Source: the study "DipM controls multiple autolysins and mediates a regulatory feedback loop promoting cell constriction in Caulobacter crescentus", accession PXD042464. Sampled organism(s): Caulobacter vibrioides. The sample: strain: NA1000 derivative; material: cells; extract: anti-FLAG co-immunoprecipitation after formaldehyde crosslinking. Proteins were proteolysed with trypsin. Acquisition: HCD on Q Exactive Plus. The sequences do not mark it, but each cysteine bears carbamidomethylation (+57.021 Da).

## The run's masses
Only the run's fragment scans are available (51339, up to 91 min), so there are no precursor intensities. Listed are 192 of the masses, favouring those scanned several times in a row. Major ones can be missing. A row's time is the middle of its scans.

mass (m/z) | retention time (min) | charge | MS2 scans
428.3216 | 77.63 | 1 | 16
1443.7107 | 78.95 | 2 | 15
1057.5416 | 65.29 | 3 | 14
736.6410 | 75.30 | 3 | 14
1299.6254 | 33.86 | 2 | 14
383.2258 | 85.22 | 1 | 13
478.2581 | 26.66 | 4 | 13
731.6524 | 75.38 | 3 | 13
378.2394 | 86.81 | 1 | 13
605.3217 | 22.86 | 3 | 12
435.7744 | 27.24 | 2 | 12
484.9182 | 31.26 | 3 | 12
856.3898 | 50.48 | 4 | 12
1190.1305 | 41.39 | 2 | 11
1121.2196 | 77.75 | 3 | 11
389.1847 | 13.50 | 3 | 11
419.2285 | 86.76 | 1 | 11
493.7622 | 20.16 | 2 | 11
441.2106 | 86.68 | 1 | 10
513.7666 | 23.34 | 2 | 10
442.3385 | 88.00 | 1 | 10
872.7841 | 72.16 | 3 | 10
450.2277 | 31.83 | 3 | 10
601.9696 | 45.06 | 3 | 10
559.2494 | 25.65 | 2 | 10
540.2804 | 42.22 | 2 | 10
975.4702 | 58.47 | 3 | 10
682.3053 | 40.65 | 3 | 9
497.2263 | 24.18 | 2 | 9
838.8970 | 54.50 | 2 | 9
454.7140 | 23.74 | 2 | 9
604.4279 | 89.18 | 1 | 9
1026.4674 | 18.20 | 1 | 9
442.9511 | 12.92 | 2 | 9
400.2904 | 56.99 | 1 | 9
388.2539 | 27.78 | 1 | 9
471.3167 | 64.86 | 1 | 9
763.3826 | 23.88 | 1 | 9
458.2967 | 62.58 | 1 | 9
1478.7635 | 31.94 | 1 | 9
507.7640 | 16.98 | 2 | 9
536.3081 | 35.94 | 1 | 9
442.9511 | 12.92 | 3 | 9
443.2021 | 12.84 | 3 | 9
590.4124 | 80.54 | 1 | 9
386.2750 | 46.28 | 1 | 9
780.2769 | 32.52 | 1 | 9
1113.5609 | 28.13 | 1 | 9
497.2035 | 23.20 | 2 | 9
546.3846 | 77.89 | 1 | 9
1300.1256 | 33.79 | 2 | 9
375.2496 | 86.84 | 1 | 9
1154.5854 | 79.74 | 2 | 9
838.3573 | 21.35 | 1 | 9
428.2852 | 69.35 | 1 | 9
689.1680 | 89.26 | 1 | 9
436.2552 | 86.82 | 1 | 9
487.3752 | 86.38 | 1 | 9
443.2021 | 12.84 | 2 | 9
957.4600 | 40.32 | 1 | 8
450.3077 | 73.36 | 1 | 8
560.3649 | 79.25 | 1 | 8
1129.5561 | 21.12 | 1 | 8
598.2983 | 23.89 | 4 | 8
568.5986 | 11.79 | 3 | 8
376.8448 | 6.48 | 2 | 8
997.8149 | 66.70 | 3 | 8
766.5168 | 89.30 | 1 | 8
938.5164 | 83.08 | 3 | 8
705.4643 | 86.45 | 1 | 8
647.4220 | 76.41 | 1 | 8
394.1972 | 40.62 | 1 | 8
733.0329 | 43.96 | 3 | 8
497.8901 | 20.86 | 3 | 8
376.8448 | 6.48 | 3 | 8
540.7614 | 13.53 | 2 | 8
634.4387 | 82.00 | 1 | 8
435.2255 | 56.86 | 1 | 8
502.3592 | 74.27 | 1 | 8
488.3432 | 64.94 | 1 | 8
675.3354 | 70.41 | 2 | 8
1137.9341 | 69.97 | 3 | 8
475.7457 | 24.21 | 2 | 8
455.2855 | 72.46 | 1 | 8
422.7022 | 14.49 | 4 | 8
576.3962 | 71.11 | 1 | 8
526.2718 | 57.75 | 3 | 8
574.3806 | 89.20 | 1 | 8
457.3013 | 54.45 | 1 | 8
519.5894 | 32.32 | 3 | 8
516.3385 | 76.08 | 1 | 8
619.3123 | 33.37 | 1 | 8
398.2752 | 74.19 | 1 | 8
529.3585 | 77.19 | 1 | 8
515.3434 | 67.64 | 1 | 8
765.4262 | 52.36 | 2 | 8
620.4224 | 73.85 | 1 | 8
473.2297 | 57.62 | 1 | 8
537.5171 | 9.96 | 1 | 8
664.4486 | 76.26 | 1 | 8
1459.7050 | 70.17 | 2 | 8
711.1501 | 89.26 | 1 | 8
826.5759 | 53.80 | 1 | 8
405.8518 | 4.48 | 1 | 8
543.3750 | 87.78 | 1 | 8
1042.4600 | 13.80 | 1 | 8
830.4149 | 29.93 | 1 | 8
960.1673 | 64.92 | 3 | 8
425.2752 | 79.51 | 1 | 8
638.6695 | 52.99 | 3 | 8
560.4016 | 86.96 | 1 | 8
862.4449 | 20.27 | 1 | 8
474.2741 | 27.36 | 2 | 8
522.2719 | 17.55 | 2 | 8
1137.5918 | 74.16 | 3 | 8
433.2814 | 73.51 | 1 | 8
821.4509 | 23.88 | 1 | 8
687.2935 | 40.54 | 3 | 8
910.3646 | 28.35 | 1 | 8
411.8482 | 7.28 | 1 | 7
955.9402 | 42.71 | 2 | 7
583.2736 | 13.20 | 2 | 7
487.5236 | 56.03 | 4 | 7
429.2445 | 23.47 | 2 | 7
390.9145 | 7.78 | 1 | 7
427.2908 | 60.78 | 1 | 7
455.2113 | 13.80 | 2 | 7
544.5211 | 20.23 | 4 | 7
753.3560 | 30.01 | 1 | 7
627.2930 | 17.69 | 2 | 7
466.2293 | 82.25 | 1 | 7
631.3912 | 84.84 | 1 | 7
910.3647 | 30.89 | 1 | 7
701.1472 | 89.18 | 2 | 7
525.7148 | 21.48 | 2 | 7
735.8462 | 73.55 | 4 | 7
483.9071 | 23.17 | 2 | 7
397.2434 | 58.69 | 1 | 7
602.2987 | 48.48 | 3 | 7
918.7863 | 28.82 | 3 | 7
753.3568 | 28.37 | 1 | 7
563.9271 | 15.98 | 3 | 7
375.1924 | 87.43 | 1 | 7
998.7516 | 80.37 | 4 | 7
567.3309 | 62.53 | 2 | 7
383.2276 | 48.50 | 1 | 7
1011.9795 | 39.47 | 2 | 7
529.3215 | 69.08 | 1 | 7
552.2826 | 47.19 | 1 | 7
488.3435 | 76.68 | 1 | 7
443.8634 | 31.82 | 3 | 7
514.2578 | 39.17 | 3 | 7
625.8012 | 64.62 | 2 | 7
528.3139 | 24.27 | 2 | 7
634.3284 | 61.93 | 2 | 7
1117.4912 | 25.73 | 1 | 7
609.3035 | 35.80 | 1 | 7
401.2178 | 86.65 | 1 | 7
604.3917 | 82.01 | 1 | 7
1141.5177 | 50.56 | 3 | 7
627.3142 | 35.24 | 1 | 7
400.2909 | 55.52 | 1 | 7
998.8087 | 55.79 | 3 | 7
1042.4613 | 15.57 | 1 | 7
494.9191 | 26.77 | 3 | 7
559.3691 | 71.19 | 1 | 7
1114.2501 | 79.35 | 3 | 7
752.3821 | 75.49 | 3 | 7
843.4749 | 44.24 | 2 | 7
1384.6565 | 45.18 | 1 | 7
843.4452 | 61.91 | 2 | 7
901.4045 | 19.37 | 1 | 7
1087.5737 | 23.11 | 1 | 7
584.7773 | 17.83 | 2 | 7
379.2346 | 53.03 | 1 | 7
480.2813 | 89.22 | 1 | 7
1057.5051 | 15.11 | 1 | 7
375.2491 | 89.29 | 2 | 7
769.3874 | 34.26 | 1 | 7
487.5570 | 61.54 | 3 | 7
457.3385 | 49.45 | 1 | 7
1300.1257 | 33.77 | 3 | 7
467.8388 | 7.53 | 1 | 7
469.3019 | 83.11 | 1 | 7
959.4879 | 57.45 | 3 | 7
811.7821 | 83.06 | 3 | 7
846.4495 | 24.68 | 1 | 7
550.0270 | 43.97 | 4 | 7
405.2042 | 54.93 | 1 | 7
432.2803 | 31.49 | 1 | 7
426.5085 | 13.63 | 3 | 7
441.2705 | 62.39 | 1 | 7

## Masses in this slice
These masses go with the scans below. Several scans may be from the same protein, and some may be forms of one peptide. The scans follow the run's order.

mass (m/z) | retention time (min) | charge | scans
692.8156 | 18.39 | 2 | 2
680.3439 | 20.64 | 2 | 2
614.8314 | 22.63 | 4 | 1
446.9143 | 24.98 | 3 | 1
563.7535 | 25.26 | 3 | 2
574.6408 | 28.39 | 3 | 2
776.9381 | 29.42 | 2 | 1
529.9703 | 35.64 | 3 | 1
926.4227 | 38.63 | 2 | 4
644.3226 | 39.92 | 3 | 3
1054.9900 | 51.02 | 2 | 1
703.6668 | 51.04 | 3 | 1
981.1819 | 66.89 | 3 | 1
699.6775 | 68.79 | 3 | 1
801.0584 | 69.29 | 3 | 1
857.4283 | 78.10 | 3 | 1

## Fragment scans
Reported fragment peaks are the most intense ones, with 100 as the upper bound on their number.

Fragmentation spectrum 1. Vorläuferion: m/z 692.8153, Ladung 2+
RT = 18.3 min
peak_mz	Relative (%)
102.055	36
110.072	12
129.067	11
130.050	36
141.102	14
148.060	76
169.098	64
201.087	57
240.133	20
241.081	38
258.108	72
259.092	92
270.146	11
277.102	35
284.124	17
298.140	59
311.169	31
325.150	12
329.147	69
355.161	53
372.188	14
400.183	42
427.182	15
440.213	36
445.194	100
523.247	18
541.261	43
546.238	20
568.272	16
Candidate sequences:
1. AGEAAPAAAETPAEE (99%)
Source protein: Large ribosomal subunit protein uL3 (rplC, Q9A8V3)
Peak identities: 102.055 [immonium E]; 129.067 [b2]; 130.050 [y1-H2O]; 141.102 [internal AP-CO]; 148.060 [y1]; 169.098 [internal AP]; 201.087 [internal EA]; 240.133 [internal AAP]; 258.108 [b3]; 259.092 [y2-H2O]; 270.146 [internal TPA]; 277.102 [y2]; 298.140 [internal PAE]; 311.169 [internal AAPA]; 329.147 [b4]; 372.188 [a5]; 400.183 [b5]; 427.182 [y4-H2O]; 440.213 [internal PAAAE]; 445.194 [y4]; 541.261 [internal PAAAET]; 546.238 [y5]; 568.272 [b7]

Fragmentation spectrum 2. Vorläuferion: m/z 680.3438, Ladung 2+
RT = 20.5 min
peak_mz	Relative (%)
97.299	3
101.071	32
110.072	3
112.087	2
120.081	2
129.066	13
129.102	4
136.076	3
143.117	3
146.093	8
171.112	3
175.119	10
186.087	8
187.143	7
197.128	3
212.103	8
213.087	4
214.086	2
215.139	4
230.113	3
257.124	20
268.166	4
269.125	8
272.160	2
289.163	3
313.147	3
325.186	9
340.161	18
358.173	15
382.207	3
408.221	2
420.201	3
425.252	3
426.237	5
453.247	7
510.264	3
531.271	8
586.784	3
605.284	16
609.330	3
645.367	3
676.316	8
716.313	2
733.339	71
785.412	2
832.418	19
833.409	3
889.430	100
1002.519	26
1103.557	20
Candidate sequences:
1. AGQTLGVGAGQMNR (99%)
Source protein: Bifunctional purine biosynthesis protein PurH (purH, Q9ABY4)
Peak identities: 101.071 [a2]; 112.087 [immonium R-NH3]; 129.066 [b2]; 143.117 [internal LG-CO]; 171.112 [internal LG]; 175.119 [y1]; 186.087 [internal GQ]; 187.143 [internal TL-CO]; 197.128 [internal TL-H2O]; 212.103 [internal QT-H2O]; 215.139 [internal TL]; 230.113 [internal QT]; 257.124 [b3]; 272.160 [internal TLG]; 289.163 [y2]; 340.161 [b4-H2O]; 358.173 [b4]; 420.201 [y3]; 453.247 [b5-H2O]; 510.264 [b6-H2O]; 605.284 [y5]; 609.330 [b7-H2O]; 676.316 [y6]; 716.313 [y7-NH3]; 733.339 [y7]; 832.418 [y8]; 889.430 [y9]; 1002.519 [y10]; 1103.557 [y11]

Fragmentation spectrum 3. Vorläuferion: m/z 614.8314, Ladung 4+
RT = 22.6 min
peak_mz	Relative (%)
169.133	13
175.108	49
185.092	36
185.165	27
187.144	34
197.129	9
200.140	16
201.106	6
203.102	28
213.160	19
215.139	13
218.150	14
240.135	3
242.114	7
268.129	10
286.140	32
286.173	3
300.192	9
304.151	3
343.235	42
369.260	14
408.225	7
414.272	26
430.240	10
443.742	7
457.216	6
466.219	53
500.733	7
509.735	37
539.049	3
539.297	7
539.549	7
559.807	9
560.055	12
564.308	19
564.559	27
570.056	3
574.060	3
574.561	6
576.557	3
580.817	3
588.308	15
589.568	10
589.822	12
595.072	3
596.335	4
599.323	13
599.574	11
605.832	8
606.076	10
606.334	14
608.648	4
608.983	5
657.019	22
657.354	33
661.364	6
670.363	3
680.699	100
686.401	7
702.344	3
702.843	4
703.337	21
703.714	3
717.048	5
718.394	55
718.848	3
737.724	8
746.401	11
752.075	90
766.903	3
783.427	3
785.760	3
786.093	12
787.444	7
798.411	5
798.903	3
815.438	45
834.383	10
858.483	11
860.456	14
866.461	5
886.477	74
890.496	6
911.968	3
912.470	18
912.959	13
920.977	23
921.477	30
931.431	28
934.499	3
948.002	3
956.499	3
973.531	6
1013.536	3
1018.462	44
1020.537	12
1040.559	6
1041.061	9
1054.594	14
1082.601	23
Candidate sequences:
1. TTTLAKPAIRPARPEFSSGPCAK (90%)
Source protein: phosphoserine transaminase (CCNA_03323, A0A0H3CCZ2)
Peak identities: 175.108 [a2]; 185.092 [b2-H2O]; 200.140 [y2-H2O]; 203.102 [b2]; 218.150 [y2]; 242.114 [internal SGP]; 286.140 [b3-H2O]; 304.151 [b3]; 414.272 [internal TLAK]; 539.049 [y20++++]; 539.297 [y20++++ iso1]; 539.549 [y20++++ iso2]; 564.308 [y21++++]; 564.559 [y21++++ iso1]; 589.568 [y22++++]; 589.822 [y22++++ iso1]; 657.019 [y18+++]; 657.354 [y18+++ iso1]; 661.364 [b19+++]; 680.699 [y19+++]; 702.344 [y13++]; 702.843 [y13++ iso1]; 718.394 [y20+++]; 752.075 [y21+++]; 785.760 [y22+++]; 911.968 [y17-H2O++]; 912.470 [y17-NH3++]; 920.977 [y17++]; 921.477 [y17++ iso1]; 1020.537 [y19++]
Likely also present: VISPMDGTPASR (2+), giving 213.160 [b2]; 300.192 [b3]; 430.240 [y4]; 588.308 [y6]; 703.337 [y7]; 834.383 [y8]; 931.431 [y9]; 1018.462 [y10]

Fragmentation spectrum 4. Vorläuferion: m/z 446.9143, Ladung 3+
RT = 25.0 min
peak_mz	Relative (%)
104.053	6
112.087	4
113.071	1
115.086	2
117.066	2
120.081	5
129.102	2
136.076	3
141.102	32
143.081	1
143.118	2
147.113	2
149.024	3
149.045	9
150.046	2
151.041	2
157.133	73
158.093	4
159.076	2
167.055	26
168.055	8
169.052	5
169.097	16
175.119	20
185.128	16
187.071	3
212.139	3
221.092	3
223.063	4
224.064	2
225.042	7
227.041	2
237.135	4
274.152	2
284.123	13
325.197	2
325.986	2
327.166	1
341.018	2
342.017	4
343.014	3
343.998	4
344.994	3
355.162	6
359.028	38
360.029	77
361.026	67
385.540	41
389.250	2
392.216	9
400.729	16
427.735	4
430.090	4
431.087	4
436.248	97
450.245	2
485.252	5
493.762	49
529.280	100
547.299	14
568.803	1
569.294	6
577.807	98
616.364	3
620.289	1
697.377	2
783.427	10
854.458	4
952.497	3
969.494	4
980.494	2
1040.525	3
Candidate sequences:
1. ALPADAPRPGAFR (99%)
Source protein: Large ribosomal subunit protein uL3 (rplC, Q9A8V3)
Peak identities: 112.087 [immonium R-NH3]; 120.081 [immonium F]; 141.102 [internal PA-CO]; 157.133 [a2]; 158.093 [y1-NH3]; 159.076 [internal AD-CO]; 169.097 [internal PA]; 175.119 [y1]; 185.128 [b2]; 187.071 [internal AD]; 274.152 [y5++]; 284.123 [internal PAD]; 325.197 [internal APR]; 355.162 [internal PADA]; 385.540 [y11+++]; 392.216 [y7-NH3++]; 400.729 [y7++]; 427.735 [y8-NH3++]; 436.248 [y8++]; 450.245 [y4]; 485.252 [y9-NH3++]; 493.762 [y9++]; 529.280 [y10++]; 547.299 [y5]; 568.803 [y11-H2O++]; 569.294 [y11-NH3++]; 577.807 [y11++]; 783.427 [y7-NH3]; 854.458 [y8-NH3]; 969.494 [y9-NH3]; 1040.525 [y10-NH3]

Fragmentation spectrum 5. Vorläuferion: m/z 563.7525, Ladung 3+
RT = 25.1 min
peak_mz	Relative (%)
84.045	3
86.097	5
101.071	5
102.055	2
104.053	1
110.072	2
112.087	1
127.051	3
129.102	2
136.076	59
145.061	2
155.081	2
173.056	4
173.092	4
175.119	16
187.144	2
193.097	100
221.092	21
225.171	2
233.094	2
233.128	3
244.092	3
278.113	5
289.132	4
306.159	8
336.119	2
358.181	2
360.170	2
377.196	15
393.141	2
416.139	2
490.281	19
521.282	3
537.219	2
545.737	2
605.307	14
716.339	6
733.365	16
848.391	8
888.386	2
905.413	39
Candidate sequences: unidentified
Seems to contain ions of: GYGDQDLAMR (2+), giving 175.119 [y1]; 221.092 [b2]; 278.113 [b3]; 306.159 [y2]; 377.196 [y3]; 393.141 [b4]; 490.281 [y4]; 605.307 [y5]; 733.365 [y6]; 848.391 [y7]; 905.413 [y8]

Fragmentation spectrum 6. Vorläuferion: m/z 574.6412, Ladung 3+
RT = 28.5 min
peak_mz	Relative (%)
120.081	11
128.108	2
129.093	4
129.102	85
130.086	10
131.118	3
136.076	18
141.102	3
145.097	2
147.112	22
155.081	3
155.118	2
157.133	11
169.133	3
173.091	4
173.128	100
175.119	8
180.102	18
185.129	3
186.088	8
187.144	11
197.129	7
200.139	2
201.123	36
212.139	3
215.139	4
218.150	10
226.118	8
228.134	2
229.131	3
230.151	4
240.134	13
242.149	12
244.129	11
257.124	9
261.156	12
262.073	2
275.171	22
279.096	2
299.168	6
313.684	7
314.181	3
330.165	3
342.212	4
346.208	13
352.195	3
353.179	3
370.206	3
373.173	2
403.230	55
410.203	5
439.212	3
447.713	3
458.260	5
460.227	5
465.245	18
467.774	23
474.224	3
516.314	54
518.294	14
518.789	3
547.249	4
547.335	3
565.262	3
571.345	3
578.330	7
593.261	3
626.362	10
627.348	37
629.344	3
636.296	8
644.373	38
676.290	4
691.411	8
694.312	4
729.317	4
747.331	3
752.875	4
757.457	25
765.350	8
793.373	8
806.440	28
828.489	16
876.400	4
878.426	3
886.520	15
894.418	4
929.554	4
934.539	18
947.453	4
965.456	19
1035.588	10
Candidate sequences:
1. TVEKDGYTALQLGAGAK (99%)
Source protein: Large ribosomal subunit protein uL3 (rplC, Q9A8V3)
Peak identities: 129.102 [y1-H2O]; 130.086 [y1-NH3]; 136.076 [immonium Y]; 145.097 [internal TA-CO]; 147.112 [y1]; 155.081 [internal TA-H2O]; 157.133 [internal AL-CO]; 173.091 [internal TA]; 173.128 [a2]; 185.129 [internal AL]; 186.088 [internal GAG]; 200.139 [y2-H2O]; 201.123 [b2]; 218.150 [y2]; 242.149 [internal LQ]; 244.129 [internal KD]; 257.124 [internal GAGA]; 275.171 [y3]; 330.165 [b3]; 346.208 [y4]; 370.206 [internal QLGA]; 373.173 [internal EKD]; 403.230 [y5]; 447.713 [b8++]; 458.260 [b4]; 474.224 [b9-H2O++]; 516.314 [y6]; 627.348 [y7-NH3]; 644.373 [y7]; 757.457 [y8]; 793.373 [b7]; 828.489 [y9]; 876.400 [b8-H2O]; 894.418 [b8]; 947.453 [b9-H2O]; 965.456 [b9]
Likely also present: LTKDLIGFNK (2+), giving 215.139 [b2]; 261.156 [y2]; 465.245 [y4]; 571.345 [b5]; 578.330 [y5]; 691.411 [y6]; 806.440 [y7]; 934.539 [y8]; 1035.588 [y9]

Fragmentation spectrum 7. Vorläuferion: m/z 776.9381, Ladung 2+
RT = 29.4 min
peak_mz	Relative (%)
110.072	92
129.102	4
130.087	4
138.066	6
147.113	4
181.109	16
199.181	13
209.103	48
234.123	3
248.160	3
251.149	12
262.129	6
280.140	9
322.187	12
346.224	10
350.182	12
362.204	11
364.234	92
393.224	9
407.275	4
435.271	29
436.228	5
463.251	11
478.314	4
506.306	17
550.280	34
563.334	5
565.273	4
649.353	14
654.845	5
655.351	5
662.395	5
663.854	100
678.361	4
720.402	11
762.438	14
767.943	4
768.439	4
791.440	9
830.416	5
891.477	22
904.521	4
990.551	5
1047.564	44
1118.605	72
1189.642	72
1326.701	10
Candidate sequences:
1. ILHAAGVELVSTGGTK (99%)
Source protein: Bifunctional purine biosynthesis protein PurH (purH, Q9ABY4)
Peak identities: 110.072 [immonium H]; 129.102 [y1-H2O]; 130.087 [y1-NH3]; 147.113 [y1]; 181.109 [internal HA-CO]; 199.181 [a2]; 209.103 [internal HA]; 248.160 [y2]; 251.149 [internal LH]; 280.140 [internal HAA]; 322.187 [internal LHA]; 346.224 [b3-H2O]; 362.204 [y4]; 364.234 [b3]; 393.224 [internal LHAA]; 407.275 [a4]; 435.271 [b4]; 463.251 [y5]; 478.314 [a5]; 506.306 [b5]; 550.280 [y6]; 563.334 [b6]; 649.353 [y7]; 654.845 [y14-H2O++]; 655.351 [y14-H2O++ iso1]; 662.395 [b7]; 663.854 [y14++]; 720.402 [y15++]; 762.438 [y8]; 767.943 [parent-H2O++]; 768.439 [parent-H2O++ iso1]; 791.440 [b8]; 891.477 [y9]; 904.521 [b9]; 990.551 [y10]; 1047.564 [y11]; 1118.605 [y12]; 1189.642 [y13]; 1326.701 [y14]

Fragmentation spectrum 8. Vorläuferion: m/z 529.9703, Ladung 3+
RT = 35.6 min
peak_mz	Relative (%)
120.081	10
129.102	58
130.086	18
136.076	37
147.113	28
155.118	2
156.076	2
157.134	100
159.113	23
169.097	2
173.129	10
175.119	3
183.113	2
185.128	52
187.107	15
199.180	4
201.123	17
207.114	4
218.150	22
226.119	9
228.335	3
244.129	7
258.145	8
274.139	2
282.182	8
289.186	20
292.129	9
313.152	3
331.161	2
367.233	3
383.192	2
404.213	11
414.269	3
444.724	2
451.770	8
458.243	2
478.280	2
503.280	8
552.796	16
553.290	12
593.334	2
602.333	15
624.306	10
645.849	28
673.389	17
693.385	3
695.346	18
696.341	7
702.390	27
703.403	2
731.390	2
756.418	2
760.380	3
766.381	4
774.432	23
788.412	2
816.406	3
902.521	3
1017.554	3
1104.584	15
Candidate sequences:
1. ALLSVSDKTGLVDAAK (99%)
Source protein: Bifunctional purine biosynthesis protein PurH (purH, Q9ABY4)
Peak identities: 129.102 [y1-H2O]; 130.086 [y1-NH3]; 147.113 [y1]; 157.134 [a2]; 159.113 [internal SV-CO]; 169.097 [internal SV-H2O]; 185.128 [b2]; 187.107 [internal SV]; 201.123 [y2-NH3]; 218.150 [y2]; 244.129 [internal DK]; 274.139 [internal SVS]; 289.186 [y3]; 313.152 [internal SDK-H2O]; 331.161 [internal SDK]; 367.233 [b4-H2O]; 404.213 [y4]; 451.770 [y9++]; 503.280 [y5]; 552.796 [y11++]; 593.334 [y12-H2O++]; 602.333 [y12++]; 645.849 [y13++]; 673.389 [y7]; 693.385 [y14-H2O++]; 702.390 [y14++]; 756.418 [y8-H2O]; 774.432 [y8]; 902.521 [y9]; 1017.554 [y10]; 1104.584 [y11]

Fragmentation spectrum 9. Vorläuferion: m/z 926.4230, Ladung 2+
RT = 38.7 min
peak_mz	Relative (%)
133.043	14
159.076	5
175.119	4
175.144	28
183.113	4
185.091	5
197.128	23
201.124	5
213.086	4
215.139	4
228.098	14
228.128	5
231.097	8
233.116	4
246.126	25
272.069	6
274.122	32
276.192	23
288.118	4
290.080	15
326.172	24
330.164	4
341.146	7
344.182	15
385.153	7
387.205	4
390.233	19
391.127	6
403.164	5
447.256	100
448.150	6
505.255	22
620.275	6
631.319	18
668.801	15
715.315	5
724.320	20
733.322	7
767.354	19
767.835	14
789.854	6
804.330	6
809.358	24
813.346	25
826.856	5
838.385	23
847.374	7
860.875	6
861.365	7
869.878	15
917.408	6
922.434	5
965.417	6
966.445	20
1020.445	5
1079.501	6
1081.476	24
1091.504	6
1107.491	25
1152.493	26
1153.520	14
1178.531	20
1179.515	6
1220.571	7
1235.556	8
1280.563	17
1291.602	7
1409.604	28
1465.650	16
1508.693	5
Candidate sequences:
1. LTEVEQADQAFDAQMR (90%)
Source protein: TIGR02301 family protein (CCNA_03486, A0A0H3CF25)
Peak identities: 175.119 [y1]; 197.128 [b2-H2O]; 215.139 [b2]; 326.172 [b3-H2O]; 330.164 [internal TEV]; 344.182 [b3]; 505.255 [y4]; 620.275 [y5]; 767.354 [y6]; 838.385 [y7]; 860.875 [y15-H2O++]; 861.365 [y15-NH3++]; 869.878 [y15++]; 917.408 [parent-H2O++]; 966.445 [y8]; 1081.476 [y9]; 1152.493 [y10]; 1280.563 [y11]; 1409.604 [y12]; 1508.693 [y13]

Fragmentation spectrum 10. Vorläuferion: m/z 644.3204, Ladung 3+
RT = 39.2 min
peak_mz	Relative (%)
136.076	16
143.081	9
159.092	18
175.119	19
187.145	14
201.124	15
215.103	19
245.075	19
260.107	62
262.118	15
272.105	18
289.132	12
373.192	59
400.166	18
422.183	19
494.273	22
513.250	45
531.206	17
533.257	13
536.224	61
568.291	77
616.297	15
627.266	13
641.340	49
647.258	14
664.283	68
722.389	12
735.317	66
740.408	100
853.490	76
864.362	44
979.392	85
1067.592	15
Candidate sequences:
1. TLAHAFVIVDEAQNCSR (99%)
Source protein: PhoH-like protein (phoH, A0A0H3C556)
Peak identities: 175.119 [y1]; 187.145 [a2]; 215.103 [internal VD]; 245.075 [internal DE]; 422.183 [y3]; 494.273 [b5]; 536.224 [y4]; 641.340 [b6]; 647.258 [y5-NH3]; 664.283 [y5]; 735.317 [y6]; 740.408 [b7]; 853.490 [b8]; 864.362 [y7]; 979.392 [y8]; 1067.592 [b10]

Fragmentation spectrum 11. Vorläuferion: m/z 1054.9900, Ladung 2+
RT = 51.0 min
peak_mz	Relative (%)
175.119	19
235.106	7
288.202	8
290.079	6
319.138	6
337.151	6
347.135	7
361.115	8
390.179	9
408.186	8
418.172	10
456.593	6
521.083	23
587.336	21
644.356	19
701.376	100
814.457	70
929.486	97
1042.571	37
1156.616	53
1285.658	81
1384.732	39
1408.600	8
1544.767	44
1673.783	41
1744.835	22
Candidate sequences:
1. GGSYAECVENIDIGGPAMIR (99%)
Source protein: Bifunctional purine biosynthesis protein PurH (purH, Q9ABY4)
Peak identities: 175.119 [y1]; 235.106 [internal YA]; 288.202 [y2]; 290.079 [internal EC]; 347.135 [b4-H2O]; 361.115 [internal AEC]; 418.172 [b5-H2O]; 587.336 [y5]; 644.356 [y6]; 701.376 [y7]; 814.457 [y8]; 929.486 [y9]; 1042.571 [y10]; 1156.616 [y11]; 1285.658 [y12]; 1384.732 [y13]; 1408.600 [b13]; 1544.767 [y14]; 1673.783 [y15]; 1744.835 [y16]

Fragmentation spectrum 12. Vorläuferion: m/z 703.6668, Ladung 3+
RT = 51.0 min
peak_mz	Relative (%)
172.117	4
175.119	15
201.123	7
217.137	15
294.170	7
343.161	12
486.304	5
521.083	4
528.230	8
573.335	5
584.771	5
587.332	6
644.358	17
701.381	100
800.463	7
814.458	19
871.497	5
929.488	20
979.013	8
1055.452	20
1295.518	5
The same neutral mass as scan 11, in a different charge state and at about the same time. The peaks in common include that scan's y1, y5, y6, y7, y8 and y9.
Candidate sequences:
1. GGSYAECVENIDIGGPAMIR (90%)
Source protein: Bifunctional purine biosynthesis protein PurH (purH, Q9ABY4)
Peak identities: 175.119 [y1]; 294.170 [y5++]; 343.161 [internal VEN]; 587.332 [y5]; 644.358 [y6]; 701.381 [y7]; 814.458 [y8]; 929.488 [y9]; 1295.518 [b12]

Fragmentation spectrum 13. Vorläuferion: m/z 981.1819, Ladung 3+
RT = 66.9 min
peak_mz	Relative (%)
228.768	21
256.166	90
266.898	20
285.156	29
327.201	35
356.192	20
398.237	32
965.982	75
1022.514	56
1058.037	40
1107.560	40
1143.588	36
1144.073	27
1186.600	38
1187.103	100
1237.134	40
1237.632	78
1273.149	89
Candidate sequences:
1. ALAAAATSAVALPLAVTEPSLFDDDERAR (90%)
Source protein: Uncharacterized protein (CCNA_03357, A0A0H3CD23)
Peak identities: 256.166 [b3]; 285.156 [internal AAAA]; 327.201 [b4]; 398.237 [b5]; 965.982 [y17++]; 1022.514 [y18++]; 1058.037 [y19++]; 1107.560 [y20++]; 1186.600 [y22++]; 1187.103 [y22++ iso1]; 1237.134 [y23++]; 1237.632 [y23++ iso1]

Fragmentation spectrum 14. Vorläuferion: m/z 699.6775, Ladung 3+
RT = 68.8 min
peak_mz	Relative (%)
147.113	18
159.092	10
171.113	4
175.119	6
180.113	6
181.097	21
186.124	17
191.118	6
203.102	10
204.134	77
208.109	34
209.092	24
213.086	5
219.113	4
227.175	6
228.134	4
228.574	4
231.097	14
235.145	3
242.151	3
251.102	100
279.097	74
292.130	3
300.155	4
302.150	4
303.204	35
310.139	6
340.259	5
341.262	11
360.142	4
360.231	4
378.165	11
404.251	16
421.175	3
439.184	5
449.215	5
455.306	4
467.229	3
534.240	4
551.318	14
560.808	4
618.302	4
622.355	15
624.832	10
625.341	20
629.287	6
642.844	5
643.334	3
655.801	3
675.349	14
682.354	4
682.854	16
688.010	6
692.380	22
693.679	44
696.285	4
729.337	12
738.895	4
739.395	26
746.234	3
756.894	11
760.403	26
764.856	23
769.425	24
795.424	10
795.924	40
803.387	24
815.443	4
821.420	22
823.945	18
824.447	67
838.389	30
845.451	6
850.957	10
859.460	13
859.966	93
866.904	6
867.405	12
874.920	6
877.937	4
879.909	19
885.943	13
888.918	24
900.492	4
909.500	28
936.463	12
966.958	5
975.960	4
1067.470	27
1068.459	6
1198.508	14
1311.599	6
Candidate sequences:
1. QPTEEEVRDMLFAFTVGK (90%)
Source protein: Bifunctional purine biosynthesis protein PurH (purH, Q9ABY4)
Peak identities: 147.113 [y1]; 186.124 [y2-H2O]; 204.134 [y2]; 208.109 [b2-H2O]; 209.092 [b2-NH3]; 303.204 [y3]; 310.139 [b3-NH3]; 360.142 [internal TEE]; 404.251 [y4]; 439.184 [b4-NH3]; 467.229 [internal FAFT]; 534.240 [b9-NH3++]; 551.318 [y5]; 622.355 [y6]; 642.844 [y11++]; 655.801 [b11-H2O++]; 692.380 [y12++]; 693.679 [parent-H2O+++]; 696.285 [b6-H2O]; 729.337 [b12-H2O++]; 756.894 [y13++]; 764.856 [b13-H2O++]; 769.425 [y7]; 821.420 [y14++]; 838.389 [b14-H2O++]; 885.943 [y15++]; 888.918 [b15-H2O++]; 936.463 [y16++]; 966.958 [b17-H2O++]; 975.960 [b17++]; 1067.470 [b9-NH3]; 1198.508 [b10-NH3]; 1311.599 [b11-NH3]

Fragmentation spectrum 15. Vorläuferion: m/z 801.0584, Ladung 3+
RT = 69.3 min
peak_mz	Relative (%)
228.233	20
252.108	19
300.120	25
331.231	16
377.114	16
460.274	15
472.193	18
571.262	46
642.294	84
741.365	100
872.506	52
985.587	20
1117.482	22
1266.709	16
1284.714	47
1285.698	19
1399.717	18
Candidate sequences:
1. NHGYVAVCTDPSDLAEVLEALK (99%)
Source protein: Bifunctional purine biosynthesis protein PurH (purH, Q9ABY4)
Peak identities: 252.108 [b2]; 300.120 [internal DPS]; 331.231 [y3]; 377.114 [internal CTD]; 460.274 [y4]; 472.193 [b4]; 571.262 [b5]; 642.294 [b6]; 741.365 [b7]; 872.506 [y8]; 985.587 [y9]; 1117.482 [b10]; 1266.709 [y12-H2O]; 1284.714 [y12]; 1399.717 [y13]

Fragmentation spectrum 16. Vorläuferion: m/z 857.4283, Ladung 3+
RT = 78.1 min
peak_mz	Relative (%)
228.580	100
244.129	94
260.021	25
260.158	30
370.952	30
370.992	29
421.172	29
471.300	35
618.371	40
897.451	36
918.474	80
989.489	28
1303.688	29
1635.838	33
Candidate sequences:
1. TAAYDAAISAWFAEALGQDFPARK (90%)
Source protein: Bifunctional purine biosynthesis protein PurH (purH, Q9ABY4)
Peak identities: 244.129 [b3]; 421.172 [internal AAYD]; 471.300 [y4]; 618.371 [y5]; 897.451 [y16++]; 918.474 [y8]; 1635.838 [y14]

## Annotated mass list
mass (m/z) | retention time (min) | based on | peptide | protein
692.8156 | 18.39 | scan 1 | AGEAAPAAAETPAEE | rplC
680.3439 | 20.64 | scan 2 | AGQTLGVGAGQMNR | purH
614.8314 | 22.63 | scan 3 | TTTLAKPAIRPARPEFSSGPCAK | phosphoserine transaminase (A0A0H3CCZ2)
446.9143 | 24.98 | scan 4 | ALPADAPRPGAFR | rplC
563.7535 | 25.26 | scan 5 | unknown | -
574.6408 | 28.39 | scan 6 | TVEKDGYTALQLGAGAK | rplC
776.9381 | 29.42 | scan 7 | ILHAAGVELVSTGGTK | purH
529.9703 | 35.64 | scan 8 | ALLSVSDKTGLVDAAK | purH
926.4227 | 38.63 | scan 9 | LTEVEQADQAFDAQMR | TIGR02301 family protein (A0A0H3CF25)
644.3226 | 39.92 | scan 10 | TLAHAFVIVDEAQNCSR | phoH
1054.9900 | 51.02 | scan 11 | GGSYAECVENIDIGGPAMIR | purH
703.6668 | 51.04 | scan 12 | GGSYAECVENIDIGGPAMIR | purH
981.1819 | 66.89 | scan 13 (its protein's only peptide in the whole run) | ALAAAATSAVALPLAVTEPSLFDDDERAR | Uncharacterized protein (A0A0H3CD23) (rests on one peptide)
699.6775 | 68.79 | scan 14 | QPTEEEVRDMLFAFTVGK | purH
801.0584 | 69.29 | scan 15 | NHGYVAVCTDPSDLAEVLEALK | purH
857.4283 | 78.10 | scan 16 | TAAYDAAISAWFAEALGQDFPARK | purH

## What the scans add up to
- Scans 1, 4 and 6: 3 peptides of Large ribosomal subunit protein uL3 (rplC, Q9A8V3). These scans cover residues 45-61, 216-228 and 230-244 of its 255 residues.
- Scans 2, 7, 8, 11, 12, 14, 15 and 16: 7 peptides of Bifunctional purine biosynthesis protein PurH (purH, Q9ABY4). These scans cover residues 19-50, 126-145, 150-171, 191-214, 408-425 and 437-450 of its 529 residues.